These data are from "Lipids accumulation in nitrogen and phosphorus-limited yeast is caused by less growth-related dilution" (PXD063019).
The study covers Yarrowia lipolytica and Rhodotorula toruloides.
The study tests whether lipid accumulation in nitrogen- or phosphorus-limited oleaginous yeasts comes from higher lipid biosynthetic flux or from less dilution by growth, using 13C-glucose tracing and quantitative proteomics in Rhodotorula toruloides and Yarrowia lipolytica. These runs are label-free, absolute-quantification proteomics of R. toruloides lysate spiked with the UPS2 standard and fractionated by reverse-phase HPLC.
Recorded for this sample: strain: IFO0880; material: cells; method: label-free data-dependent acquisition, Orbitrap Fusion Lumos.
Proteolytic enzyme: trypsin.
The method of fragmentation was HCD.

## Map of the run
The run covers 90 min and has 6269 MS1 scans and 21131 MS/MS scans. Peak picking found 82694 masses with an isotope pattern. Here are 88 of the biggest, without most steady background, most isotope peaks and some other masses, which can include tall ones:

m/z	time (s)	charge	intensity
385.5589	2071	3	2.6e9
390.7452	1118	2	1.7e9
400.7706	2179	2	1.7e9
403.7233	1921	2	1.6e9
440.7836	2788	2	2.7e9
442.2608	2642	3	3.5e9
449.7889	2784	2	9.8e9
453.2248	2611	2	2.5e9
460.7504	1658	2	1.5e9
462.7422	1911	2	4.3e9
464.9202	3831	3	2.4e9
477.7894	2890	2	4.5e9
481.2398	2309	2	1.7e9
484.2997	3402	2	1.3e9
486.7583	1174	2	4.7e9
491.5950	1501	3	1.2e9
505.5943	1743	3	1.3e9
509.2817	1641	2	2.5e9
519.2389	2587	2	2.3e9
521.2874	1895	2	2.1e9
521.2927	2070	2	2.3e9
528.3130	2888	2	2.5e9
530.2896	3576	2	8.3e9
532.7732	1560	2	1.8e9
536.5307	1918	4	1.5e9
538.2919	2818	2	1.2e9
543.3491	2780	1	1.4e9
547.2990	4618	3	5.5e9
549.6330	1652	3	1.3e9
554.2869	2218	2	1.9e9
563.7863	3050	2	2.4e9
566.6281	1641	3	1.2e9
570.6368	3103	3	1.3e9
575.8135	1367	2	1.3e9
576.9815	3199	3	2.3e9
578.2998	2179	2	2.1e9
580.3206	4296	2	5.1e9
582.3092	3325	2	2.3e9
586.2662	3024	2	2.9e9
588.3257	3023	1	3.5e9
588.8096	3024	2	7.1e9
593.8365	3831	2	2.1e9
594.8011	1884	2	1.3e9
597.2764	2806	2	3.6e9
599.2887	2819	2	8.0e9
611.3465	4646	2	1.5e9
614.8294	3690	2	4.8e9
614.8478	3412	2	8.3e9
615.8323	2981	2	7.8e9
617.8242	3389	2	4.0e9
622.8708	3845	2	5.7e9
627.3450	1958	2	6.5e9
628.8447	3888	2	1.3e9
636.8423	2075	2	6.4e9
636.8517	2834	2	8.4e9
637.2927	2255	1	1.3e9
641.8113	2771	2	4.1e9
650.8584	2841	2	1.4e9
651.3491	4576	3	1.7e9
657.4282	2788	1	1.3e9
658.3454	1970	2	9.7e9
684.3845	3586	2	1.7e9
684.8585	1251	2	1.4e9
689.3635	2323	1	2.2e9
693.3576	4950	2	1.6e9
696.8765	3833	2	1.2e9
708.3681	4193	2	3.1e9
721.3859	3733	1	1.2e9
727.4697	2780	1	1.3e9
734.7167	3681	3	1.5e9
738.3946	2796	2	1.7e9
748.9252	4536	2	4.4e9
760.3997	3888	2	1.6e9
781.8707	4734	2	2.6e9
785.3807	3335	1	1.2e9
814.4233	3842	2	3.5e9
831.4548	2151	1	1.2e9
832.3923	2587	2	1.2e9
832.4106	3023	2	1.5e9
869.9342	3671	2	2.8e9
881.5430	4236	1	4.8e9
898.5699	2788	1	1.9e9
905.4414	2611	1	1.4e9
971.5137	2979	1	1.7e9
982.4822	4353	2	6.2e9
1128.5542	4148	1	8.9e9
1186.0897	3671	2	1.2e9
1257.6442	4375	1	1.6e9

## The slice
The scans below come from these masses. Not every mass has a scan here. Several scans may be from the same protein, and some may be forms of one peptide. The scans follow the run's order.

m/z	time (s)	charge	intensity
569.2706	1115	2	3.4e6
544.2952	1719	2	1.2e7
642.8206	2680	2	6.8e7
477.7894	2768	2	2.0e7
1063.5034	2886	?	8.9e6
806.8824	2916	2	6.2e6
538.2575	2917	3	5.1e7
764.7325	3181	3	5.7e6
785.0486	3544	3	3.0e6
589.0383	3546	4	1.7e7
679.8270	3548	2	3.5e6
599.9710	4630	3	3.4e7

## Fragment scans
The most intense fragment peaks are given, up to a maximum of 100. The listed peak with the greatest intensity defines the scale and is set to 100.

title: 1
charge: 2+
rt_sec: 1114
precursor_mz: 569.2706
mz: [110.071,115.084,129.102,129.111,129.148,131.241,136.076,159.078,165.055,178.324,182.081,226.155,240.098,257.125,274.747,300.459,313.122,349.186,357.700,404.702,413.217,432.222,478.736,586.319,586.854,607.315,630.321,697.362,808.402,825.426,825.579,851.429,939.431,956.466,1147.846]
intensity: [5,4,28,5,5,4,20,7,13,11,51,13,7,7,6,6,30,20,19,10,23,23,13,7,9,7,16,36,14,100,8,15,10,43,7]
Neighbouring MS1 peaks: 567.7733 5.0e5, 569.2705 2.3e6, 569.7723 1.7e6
Candidates, best first:
#1 KPSQQQQMY	0.95
Protein: BY PROTMAP: gi|342319611|gb|EGU11558.1| Bromodomain-containing protein [Rhodotorula glutinis ATCC 204091] (FGENESH: predicted gene_6.93, A0A0K3CFN3)
Fragment assignments: b7 (825.426), y1 (182.081), b8 (956.466), b6 (697.362), y2 (313.122), b7^2+ (413.217), b6^2+ (349.186), imm Y (136.076), b7-17 (808.402), b8^2+ (478.736), b2 (226.155), b7-17^2+ (404.702), b8-17 (939.431), internal QQ (257.125)

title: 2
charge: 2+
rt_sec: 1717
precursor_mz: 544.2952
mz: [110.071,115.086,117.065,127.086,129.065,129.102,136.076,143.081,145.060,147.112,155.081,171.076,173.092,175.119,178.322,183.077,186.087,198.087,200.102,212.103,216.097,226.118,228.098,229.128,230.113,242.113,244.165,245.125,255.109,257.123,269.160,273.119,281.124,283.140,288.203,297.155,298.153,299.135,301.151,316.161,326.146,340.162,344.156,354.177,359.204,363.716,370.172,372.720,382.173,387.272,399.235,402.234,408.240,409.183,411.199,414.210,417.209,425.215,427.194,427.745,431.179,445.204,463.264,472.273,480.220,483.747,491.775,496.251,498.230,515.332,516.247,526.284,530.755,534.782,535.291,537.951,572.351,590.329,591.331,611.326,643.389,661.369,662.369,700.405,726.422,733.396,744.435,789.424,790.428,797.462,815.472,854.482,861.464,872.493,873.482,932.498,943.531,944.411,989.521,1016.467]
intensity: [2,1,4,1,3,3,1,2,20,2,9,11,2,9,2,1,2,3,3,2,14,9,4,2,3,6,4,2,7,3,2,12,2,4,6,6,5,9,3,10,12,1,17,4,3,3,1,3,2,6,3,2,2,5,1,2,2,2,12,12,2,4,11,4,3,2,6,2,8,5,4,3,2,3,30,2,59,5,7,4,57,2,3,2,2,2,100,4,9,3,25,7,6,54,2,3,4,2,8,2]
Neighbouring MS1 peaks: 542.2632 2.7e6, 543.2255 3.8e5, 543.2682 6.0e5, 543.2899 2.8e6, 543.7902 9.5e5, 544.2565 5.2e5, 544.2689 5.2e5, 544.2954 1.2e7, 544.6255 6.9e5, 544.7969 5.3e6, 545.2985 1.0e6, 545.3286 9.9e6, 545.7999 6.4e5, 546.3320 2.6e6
Candidates, best first:
#1 SGAGATAGQVLR	0.99
Protein: Fimbrin (FGENESH: predicted gene_16.53, A0A0K3CV51)
Fragment assignments: y7 (744.435), y5 (572.351), y6 (643.389), y9 (872.493), p-18^2+ (535.291), y8 (815.472), b2 (145.060), b5 (344.156), b3 (216.097), b5-18 (326.146), y9-18^2+ (427.745), b4 (273.119), b6-18 (427.194), y10-18^2+ (463.264), a5 (316.161), y1 (175.119), internal AT-18 (155.081), b7-18 (498.230), y9-18 (854.482), b4-18 (255.109), y2 (288.203), y11-18^2+ (491.775), y3 (387.272), y4 (515.332), b6 (445.204), y10 (943.531), y10^2+ (472.273), a2 (117.065), y8-18 (797.462), b3-18 (198.087), internal AGA (200.102), y7-18^2+ (363.716), internal GA (129.065), internal AGAT (301.151), y7^2+ (372.720), y8-18^2+ (399.235), internal AGQ (257.123), internal GAT (230.113), internal AT (173.092), internal GAT-18 (212.103), a4 (245.125), y7-18 (726.422), internal GQ (186.087), y8^2+ (408.240), a6 (417.209)

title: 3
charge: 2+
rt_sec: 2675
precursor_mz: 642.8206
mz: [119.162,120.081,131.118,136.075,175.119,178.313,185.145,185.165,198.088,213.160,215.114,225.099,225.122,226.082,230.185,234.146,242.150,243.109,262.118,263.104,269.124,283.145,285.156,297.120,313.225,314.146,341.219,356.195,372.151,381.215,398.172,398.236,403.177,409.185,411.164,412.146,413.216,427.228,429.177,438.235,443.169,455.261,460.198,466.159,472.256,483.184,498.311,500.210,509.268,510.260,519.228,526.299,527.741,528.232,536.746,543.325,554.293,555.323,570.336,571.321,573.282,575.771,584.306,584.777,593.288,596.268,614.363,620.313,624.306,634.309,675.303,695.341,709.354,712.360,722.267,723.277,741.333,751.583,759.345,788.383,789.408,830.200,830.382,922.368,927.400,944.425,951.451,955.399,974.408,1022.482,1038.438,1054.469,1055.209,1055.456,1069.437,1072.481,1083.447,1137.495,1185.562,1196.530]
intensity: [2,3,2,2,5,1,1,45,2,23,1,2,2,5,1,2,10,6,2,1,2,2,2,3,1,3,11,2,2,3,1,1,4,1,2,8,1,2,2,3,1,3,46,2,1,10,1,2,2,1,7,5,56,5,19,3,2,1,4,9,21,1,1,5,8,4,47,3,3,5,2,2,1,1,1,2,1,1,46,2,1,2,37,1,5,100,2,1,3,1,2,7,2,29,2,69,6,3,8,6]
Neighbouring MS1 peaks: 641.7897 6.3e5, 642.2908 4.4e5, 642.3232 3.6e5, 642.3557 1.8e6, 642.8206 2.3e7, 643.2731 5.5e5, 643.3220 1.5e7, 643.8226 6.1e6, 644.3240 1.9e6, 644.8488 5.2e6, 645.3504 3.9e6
Candidates, best first:
#1 VLQNADAIGC[Nethylmaleimide]R	0.99
Protein: Fimbrin (FGENESH: predicted gene_16.53, A0A0K3CV51)
Fragment assignments: y8 (944.425), y9 (1072.481), y9-18^2+ (527.741), y6 (759.345), y3 (460.198), a2 (185.165), y7 (830.382), y9-17 (1055.456), b2 (213.160), y4 (573.282), y9^2+ (536.746), b3 (341.219), internal LQ (242.150), y10 (1185.562), y10^2+ (593.288), y9-18 (1054.469), internal QN (243.109), y8-17 (927.400), y9-17^2+ (528.232), b5 (526.299), y10-17^2+ (584.777), y1 (175.119), p-17^2+ (634.309), y2 (403.177), b4-17 (438.235), y5-17^2+ (314.146), b4 (455.261), internal LQN (356.195), b7-17 (695.341), internal LQNA (427.228), b5-17 (509.268), internal NADA (372.151), b7 (712.360), y3-17 (443.169), a3 (313.225), y6-18 (741.333), internal QN-28 (215.114)

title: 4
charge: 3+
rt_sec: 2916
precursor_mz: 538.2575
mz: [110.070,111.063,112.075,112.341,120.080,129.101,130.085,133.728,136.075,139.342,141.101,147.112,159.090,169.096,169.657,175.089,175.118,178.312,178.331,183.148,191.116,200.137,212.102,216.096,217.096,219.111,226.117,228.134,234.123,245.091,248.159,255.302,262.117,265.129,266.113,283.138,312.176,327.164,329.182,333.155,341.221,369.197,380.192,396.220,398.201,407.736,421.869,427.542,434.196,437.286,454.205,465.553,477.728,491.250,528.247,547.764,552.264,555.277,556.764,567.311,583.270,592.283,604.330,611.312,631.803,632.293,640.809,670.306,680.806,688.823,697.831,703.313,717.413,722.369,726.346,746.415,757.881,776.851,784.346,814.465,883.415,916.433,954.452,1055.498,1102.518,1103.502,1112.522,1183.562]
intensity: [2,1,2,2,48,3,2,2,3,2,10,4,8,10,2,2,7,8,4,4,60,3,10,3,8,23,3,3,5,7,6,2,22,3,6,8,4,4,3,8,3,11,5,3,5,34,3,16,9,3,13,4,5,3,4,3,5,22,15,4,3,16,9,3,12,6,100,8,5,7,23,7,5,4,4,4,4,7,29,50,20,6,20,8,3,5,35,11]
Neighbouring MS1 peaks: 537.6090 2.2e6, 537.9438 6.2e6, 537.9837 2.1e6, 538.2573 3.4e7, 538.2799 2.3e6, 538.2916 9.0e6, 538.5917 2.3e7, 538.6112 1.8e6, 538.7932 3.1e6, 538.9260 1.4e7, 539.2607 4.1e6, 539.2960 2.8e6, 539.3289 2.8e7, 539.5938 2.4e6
Candidates, best first:
#1 AFNPAGTAVNDWGHR	0.99
Protein: BY PROTMAP: gi|342319611|gb|EGU11558.1| Bromodomain-containing protein [Rhodotorula glutinis ATCC 204091] (FGENESH: predicted gene_6.93, A0A0K3CFN3)
Fragment assignments: y12^2+ (640.809), a2 (191.116), imm F (120.080), y10 (1112.522), y6 (784.346), y13^2+ (697.831), b2 (219.111), internal FN (262.117), y4 (555.277), y7 (883.415), y8 (954.452), y12^3+ (427.542), y11^2+ (592.283), y10^2+ (556.764), y12-18^2+ (631.803), y3 (369.197), y11 (1183.562), internal PA (169.096), internal PA-28 (141.101), internal NP (212.102), imm W (159.090), y9 (1055.498), internal NPA (283.138), y5 (670.306), b3 (333.155), y13-18^2+ (688.823), y1 (175.118), y12-17^2+ (632.293), y8^2+ (477.728), internal FN-28 (234.123), internal PAGTA (398.201), y13^3+ (465.553), internal PAGT (327.164), y2 (312.176), y9^2+ (528.247), internal PAG (226.117), y10-18^2+ (547.764), internal GTAV (329.182), y11-18^2+ (583.270), imm H (110.070)

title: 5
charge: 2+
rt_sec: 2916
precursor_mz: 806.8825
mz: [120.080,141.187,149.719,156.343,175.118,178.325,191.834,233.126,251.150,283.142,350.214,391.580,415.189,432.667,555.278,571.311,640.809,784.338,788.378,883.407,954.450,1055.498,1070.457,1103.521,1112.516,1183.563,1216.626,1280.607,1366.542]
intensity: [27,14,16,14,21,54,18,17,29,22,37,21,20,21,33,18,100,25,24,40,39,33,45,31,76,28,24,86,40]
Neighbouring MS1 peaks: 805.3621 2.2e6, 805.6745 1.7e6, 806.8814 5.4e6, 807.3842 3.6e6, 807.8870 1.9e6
Same neutral mass as scan 4, at another charge and at about the same time. Recurring here: scan 4's y4, y6, y7, y8, y9, y10, y11 and y12^2+.
Candidates, best first:
#1 AFNPAGTAVNDWGHR	0.99
Protein: BY PROTMAP: gi|342319611|gb|EGU11558.1| Bromodomain-containing protein [Rhodotorula glutinis ATCC 204091] (FGENESH: predicted gene_6.93, A0A0K3CFN3)
Fragment assignments: y12^2+ (640.809), y12 (1280.607), y10 (1112.516), y7 (883.407), y8 (954.450), y9 (1055.498), y4 (555.278), y11 (1183.563), imm F (120.080), y6 (784.338), y1 (175.118)

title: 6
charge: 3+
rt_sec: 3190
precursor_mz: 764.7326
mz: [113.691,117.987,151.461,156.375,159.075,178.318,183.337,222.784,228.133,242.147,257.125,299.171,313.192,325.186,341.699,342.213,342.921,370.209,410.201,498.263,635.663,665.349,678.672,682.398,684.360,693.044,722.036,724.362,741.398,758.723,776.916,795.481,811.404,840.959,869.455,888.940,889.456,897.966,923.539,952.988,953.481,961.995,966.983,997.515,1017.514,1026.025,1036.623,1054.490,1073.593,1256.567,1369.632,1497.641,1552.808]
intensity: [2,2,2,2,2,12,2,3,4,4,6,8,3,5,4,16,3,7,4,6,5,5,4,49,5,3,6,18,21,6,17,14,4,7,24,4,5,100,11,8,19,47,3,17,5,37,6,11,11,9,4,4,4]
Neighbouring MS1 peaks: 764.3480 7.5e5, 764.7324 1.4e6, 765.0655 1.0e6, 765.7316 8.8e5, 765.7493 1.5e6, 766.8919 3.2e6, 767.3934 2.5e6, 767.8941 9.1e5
Candidates, best first:
#1 AGLGAQGGQAGGEMALQLPQGRPK	0.99
Protein: FGENESH: predicted gene_10.303 protein (FGENESH: predicted gene_10.303, A0A0K3CMA5)
Fragment assignments: y18^2+ (897.966), y6 (682.398), y19^2+ (961.995), y21^2+ (1026.025), y17^2+ (869.455), y14^2+ (741.398), y19-17^2+ (953.481), y20^2+ (997.515), y15^2+ (776.916), a5 (342.213), y7 (795.481), b13 (1054.490), y8 (923.539), b15 (1256.567), b4 (299.171), y19-18^2+ (952.988), b5 (370.209), b6 (498.263), p-18^3+ (758.723), internal GAQ (257.125), y9 (1036.623), y21-17^2+ (1017.514), y18-17^2+ (889.456), y6^2+ (341.699), b10 (811.404), internal GLG (228.133), b3 (242.147)

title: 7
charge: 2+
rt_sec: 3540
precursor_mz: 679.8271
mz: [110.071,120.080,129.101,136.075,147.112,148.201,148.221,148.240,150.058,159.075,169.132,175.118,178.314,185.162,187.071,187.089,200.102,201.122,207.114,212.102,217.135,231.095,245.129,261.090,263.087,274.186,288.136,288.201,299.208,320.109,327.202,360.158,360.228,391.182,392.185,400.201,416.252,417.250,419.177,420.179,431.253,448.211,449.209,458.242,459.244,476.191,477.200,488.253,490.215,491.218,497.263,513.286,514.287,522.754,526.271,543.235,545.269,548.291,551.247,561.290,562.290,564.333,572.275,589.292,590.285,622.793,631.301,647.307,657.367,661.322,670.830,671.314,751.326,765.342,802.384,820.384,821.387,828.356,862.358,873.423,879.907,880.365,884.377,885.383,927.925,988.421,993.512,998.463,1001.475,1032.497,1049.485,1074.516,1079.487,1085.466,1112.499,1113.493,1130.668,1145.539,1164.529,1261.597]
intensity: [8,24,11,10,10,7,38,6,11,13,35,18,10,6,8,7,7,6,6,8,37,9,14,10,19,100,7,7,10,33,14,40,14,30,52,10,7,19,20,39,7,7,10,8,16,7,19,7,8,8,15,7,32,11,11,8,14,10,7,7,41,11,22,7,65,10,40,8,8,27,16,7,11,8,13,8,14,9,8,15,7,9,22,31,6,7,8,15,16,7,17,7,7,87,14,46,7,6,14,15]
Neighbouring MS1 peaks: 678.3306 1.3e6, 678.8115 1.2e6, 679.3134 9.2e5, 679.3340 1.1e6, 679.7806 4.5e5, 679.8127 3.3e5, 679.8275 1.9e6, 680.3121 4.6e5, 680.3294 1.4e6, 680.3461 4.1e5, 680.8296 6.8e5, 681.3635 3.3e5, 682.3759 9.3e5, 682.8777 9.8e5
Candidates, best first:
#1 PPYQAFEHDVR	0.99
Protein: BY PROTMAP: gi|342319611|gb|EGU11558.1| Bromodomain-containing protein [Rhodotorula glutinis ATCC 204091] (FGENESH: predicted gene_6.93, A0A0K3CFN3)
Fragment assignments: y2 (274.186), b9 (1085.466), y10^2+ (631.301), imm F (120.080), y1 (175.118), y8 (1001.475), p-18^2+ (670.830), y7 (873.423), y10 (1261.597), y9 (1164.529), y6 (802.384), y4 (526.271), imm Y (136.075), y10-17^2+ (622.793), b9^2+ (543.235), imm H (110.071), p-17^2+ (671.314)

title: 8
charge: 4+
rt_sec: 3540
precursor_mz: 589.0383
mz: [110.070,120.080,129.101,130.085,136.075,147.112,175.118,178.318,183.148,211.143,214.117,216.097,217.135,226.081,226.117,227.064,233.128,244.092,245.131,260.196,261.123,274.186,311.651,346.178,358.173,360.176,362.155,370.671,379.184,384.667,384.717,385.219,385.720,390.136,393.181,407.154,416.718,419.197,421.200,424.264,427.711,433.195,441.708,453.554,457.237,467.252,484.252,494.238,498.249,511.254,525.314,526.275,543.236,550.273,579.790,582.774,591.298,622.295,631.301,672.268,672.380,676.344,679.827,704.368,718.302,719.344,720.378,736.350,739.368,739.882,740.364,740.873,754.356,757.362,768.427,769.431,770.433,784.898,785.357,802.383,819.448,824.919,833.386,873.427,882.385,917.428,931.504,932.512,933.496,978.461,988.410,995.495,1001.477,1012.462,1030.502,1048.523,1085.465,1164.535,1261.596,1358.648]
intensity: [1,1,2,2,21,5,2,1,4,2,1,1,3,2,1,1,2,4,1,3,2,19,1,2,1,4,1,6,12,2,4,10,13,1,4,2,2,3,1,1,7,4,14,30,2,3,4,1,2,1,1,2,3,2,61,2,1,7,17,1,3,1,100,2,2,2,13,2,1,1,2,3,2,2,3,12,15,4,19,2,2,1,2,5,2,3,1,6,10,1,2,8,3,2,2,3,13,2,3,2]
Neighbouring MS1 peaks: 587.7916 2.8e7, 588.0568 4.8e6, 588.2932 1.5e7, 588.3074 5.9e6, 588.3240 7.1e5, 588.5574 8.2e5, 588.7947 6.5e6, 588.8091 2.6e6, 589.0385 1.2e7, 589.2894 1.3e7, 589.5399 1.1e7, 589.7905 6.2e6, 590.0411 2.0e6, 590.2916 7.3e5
Compared with scan 7, the neutral mass is about 994.48 Da heavier. The peaks in common include that scan's y2, y4, y6, y7, y8, y9, y10 and y10^2+.
Candidates, best first:
#1 LEHNQYPLPPYQAFEHDVR	0.99
Protein: BY PROTMAP: gi|342319611|gb|EGU11558.1| Bromodomain-containing protein [Rhodotorula glutinis ATCC 204091] (FGENESH: predicted gene_6.93, A0A0K3CFN3)
Fragment assignments: y11^2+ (679.827), y11^3+ (453.554), imm Y (136.075), y2 (274.186), b6 (785.357), y10^2+ (631.301), b7^2+ (441.708), b8 (995.495), b5 (622.295), y7 (873.427), y13^2+ (784.898), b7-17^2+ (433.195), internal PL-28 (183.148), b6^2+ (393.181), b12^2+ (740.873), y10 (1261.596), y8 (1001.477), b8^2+ (498.249), y6 (802.383), y4 (526.275), internal YP (261.123), b6-17^2+ (384.667), y1 (175.118), y11 (1358.648), internal PL (211.143), y9 (1164.535), y9^2+ (582.774), a6 (757.362), internal YP-28 (233.128), b4 (494.238), internal PPY (358.173), b5^2+ (311.651), imm H (110.070), imm F (120.080), b8-17 (978.461), y10^3+ (421.200)

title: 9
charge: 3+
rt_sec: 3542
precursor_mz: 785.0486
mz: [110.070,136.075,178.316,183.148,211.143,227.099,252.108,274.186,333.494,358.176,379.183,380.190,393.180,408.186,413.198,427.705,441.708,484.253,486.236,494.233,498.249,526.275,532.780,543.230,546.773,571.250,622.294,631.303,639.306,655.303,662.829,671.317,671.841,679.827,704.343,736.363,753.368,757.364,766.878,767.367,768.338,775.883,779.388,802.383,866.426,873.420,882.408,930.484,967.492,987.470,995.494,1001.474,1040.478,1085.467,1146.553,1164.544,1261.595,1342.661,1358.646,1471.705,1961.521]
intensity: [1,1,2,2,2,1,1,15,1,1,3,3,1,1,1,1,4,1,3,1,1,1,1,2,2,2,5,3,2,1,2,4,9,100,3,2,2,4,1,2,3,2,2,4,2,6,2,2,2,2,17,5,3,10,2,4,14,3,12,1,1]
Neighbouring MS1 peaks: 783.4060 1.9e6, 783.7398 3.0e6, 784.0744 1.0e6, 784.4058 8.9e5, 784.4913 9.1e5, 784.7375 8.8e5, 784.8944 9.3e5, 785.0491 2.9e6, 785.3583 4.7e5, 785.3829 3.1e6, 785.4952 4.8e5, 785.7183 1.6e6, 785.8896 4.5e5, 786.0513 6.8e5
Same neutral mass as scan 8, at another charge and at about the same time. The peaks in common include scan 8's y6, y7, y8, y9, y10, y10^2+, y11 and y11^2+.
Candidates, best first:
#1 LEHNQYPLPPYQAFEHDVR	0.99
Protein: BY PROTMAP: gi|342319611|gb|EGU11558.1| Bromodomain-containing protein [Rhodotorula glutinis ATCC 204091] (FGENESH: predicted gene_6.93, A0A0K3CFN3)
Fragment assignments: y11^2+ (679.827), b8 (995.494), y2 (274.186), y10 (1261.595), y11 (1358.646), y7 (873.420), y8 (1001.474), b5 (622.294), y6 (802.383), y11-17^2+ (671.317), b7^2+ (441.708), y9 (1164.544), b6-17 (768.338), y17^3+ (704.343), y10^2+ (631.303), b17^2+ (1040.478), internal PPYQ (486.236), b3 (380.190), y13-18^2+ (775.883), y14^2+ (866.426), internal PL-28 (183.148), a8 (967.492), b7 (882.408), y12^2+ (736.363), b13-18^2+ (767.367), internal HNQY (543.230), b9^2+ (546.773), internal PL (211.143), y16^2+ (987.470), y4 (526.275), internal PPY (358.176), b4 (494.233), imm H (110.070), imm Y (136.075), internal HN (252.108), b8^2+ (498.249), b6^2+ (393.180)

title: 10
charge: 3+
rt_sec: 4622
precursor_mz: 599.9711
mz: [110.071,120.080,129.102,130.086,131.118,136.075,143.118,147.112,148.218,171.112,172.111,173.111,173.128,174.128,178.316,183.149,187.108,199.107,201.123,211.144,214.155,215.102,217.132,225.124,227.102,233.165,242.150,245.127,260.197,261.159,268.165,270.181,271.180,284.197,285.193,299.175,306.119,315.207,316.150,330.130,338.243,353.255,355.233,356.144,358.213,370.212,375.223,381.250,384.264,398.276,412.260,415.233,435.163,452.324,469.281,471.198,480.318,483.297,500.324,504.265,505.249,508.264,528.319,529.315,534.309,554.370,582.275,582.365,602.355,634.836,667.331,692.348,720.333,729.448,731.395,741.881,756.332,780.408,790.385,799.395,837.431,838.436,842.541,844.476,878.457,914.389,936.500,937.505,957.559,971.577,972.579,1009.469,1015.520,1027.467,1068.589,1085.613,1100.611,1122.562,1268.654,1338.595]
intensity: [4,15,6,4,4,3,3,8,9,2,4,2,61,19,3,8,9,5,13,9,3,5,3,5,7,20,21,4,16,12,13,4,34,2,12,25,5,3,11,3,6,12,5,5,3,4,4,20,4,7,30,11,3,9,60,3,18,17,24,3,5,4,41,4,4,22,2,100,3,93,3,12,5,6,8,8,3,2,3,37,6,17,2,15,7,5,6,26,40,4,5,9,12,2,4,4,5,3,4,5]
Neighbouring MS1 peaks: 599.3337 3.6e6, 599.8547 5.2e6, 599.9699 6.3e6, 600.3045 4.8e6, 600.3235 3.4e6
Candidates, best first:
#1 SLDVDPGVHNLFEDLK	0.99
Protein: Fimbrin (FGENESH: predicted gene_16.53, A0A0K3CV51)
Fragment assignments: y11^2+ (634.836), a2 (173.128), y14^2+ (799.395), y2 (260.197), imm F (120.080), b2 (201.123), y12^2+ (692.348), y8 (1015.520), b3 (316.150), y1 (147.112), y13^2+ (741.881), y7 (878.457), y1-18 (129.102), internal PGVHN (505.249), y11 (1268.654), imm H (110.071), y3 (375.223), y8^2+ (508.264), y1-17 (130.086), y14-18^2+ (790.385), y4 (504.265), internal DVD (330.130)

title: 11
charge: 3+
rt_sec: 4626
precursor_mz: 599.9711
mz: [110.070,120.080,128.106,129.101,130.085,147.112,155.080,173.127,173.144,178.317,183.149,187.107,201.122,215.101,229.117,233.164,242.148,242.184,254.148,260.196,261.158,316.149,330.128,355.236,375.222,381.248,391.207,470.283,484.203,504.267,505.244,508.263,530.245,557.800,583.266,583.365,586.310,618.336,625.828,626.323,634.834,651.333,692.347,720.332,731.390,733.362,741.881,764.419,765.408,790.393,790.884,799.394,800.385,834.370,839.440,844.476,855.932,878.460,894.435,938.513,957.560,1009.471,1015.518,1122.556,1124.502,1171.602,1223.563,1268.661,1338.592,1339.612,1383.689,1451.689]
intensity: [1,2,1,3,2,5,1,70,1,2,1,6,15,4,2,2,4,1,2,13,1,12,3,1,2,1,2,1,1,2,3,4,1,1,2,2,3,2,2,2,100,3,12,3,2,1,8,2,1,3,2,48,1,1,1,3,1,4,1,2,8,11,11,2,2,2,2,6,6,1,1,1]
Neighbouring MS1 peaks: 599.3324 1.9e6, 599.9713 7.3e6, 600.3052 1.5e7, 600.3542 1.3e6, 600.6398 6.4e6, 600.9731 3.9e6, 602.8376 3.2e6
The same precursor as scan 10 and at about the same time. Recurring here: scan 10's y7, y8, y8^2+, y11, y11^2+, y12^2+, y13^2+ and y14^2+.
Candidates, best first:
#1 SLDVDPGVHNLFEDLK	0.99
Protein: Fimbrin (FGENESH: predicted gene_16.53, A0A0K3CV51)
Fragment assignments: y11^2+ (634.834), a2 (173.127), y14^2+ (799.394), b2 (201.122), y2 (260.196), y12^2+ (692.347), b3 (316.149), y8 (1015.518), y13^2+ (741.881), internal DV-28 (187.107), y11 (1268.661), y1 (147.112), y8^2+ (508.263), y7 (878.460), internal DV (215.101), internal DVD (330.128), y1-18 (129.101), y10^2+ (586.310), y5 (651.333), y14-18^2+ (790.393), y3 (375.222), y1-17 (130.085), y11-17^2+ (626.323), y10 (1171.602), y11-18^2+ (625.828), y14-17^2+ (790.884), y6 (764.419), internal LD (229.117), internal LF-28 (233.164), internal PGVHNL (618.336), y4 (504.267), imm F (120.080), internal PGV (254.148), internal PGVH (391.207), b5 (530.245), y2-18 (242.184), y15^2+ (855.932), y12 (1383.689), internal LF (261.158), y13-17^2+ (733.362), imm H (110.070), internal PG (155.080), y9^2+ (557.800)

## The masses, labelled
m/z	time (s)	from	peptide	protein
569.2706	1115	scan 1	KPSQQQQMY	BY PROTMAP: gi|342319611|gb|EGU11558.1| Bromodomain-containing protein [Rhodotorula glutinis ATCC 204091] (A0A0K3CFN3)
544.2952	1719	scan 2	SGAGATAGQVLR	Fimbrin (A0A0K3CV51)
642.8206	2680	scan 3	VLQNADAIGC[Nethylmaleimide]R	Fimbrin (A0A0K3CV51)
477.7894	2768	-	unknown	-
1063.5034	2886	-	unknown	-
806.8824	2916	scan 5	AFNPAGTAVNDWGHR	BY PROTMAP: gi|342319611|gb|EGU11558.1| Bromodomain-containing protein [Rhodotorula glutinis ATCC 204091] (A0A0K3CFN3)
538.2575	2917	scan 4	AFNPAGTAVNDWGHR	BY PROTMAP: gi|342319611|gb|EGU11558.1| Bromodomain-containing protein [Rhodotorula glutinis ATCC 204091] (A0A0K3CFN3)
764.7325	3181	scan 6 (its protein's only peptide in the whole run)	AGLGAQGGQAGGEMALQLPQGRPK	FGENESH: predicted gene_10.303 protein (A0A0K3CMA5) (rests on one peptide)
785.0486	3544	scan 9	LEHNQYPLPPYQAFEHDVR	BY PROTMAP: gi|342319611|gb|EGU11558.1| Bromodomain-containing protein [Rhodotorula glutinis ATCC 204091] (A0A0K3CFN3)
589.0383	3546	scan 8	LEHNQYPLPPYQAFEHDVR	BY PROTMAP: gi|342319611|gb|EGU11558.1| Bromodomain-containing protein [Rhodotorula glutinis ATCC 204091] (A0A0K3CFN3)
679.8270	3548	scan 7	PPYQAFEHDVR	BY PROTMAP: gi|342319611|gb|EGU11558.1| Bromodomain-containing protein [Rhodotorula glutinis ATCC 204091] (A0A0K3CFN3)
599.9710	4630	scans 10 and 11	SLDVDPGVHNLFEDLK	Fimbrin (A0A0K3CV51)

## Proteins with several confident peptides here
- Scans 1, 4, 5, 7, 8 and 9: 4 peptides of BY PROTMAP: gi|342319611|gb|EGU11558.1| Bromodomain-containing protein [Rhodotorula glutinis ATCC 204091] (FGENESH: predicted gene_6.93, A0A0K3CFN3). These scans cover residues 708-726, 734-748 and 831-839 of its 1090 residues.
- Scans 2, 3, 10 and 11: 3 peptides of Fimbrin (FGENESH: predicted gene_16.53, A0A0K3CV51). These scans cover residues 92-103, 380-390 and 451-466 of its 672 residues.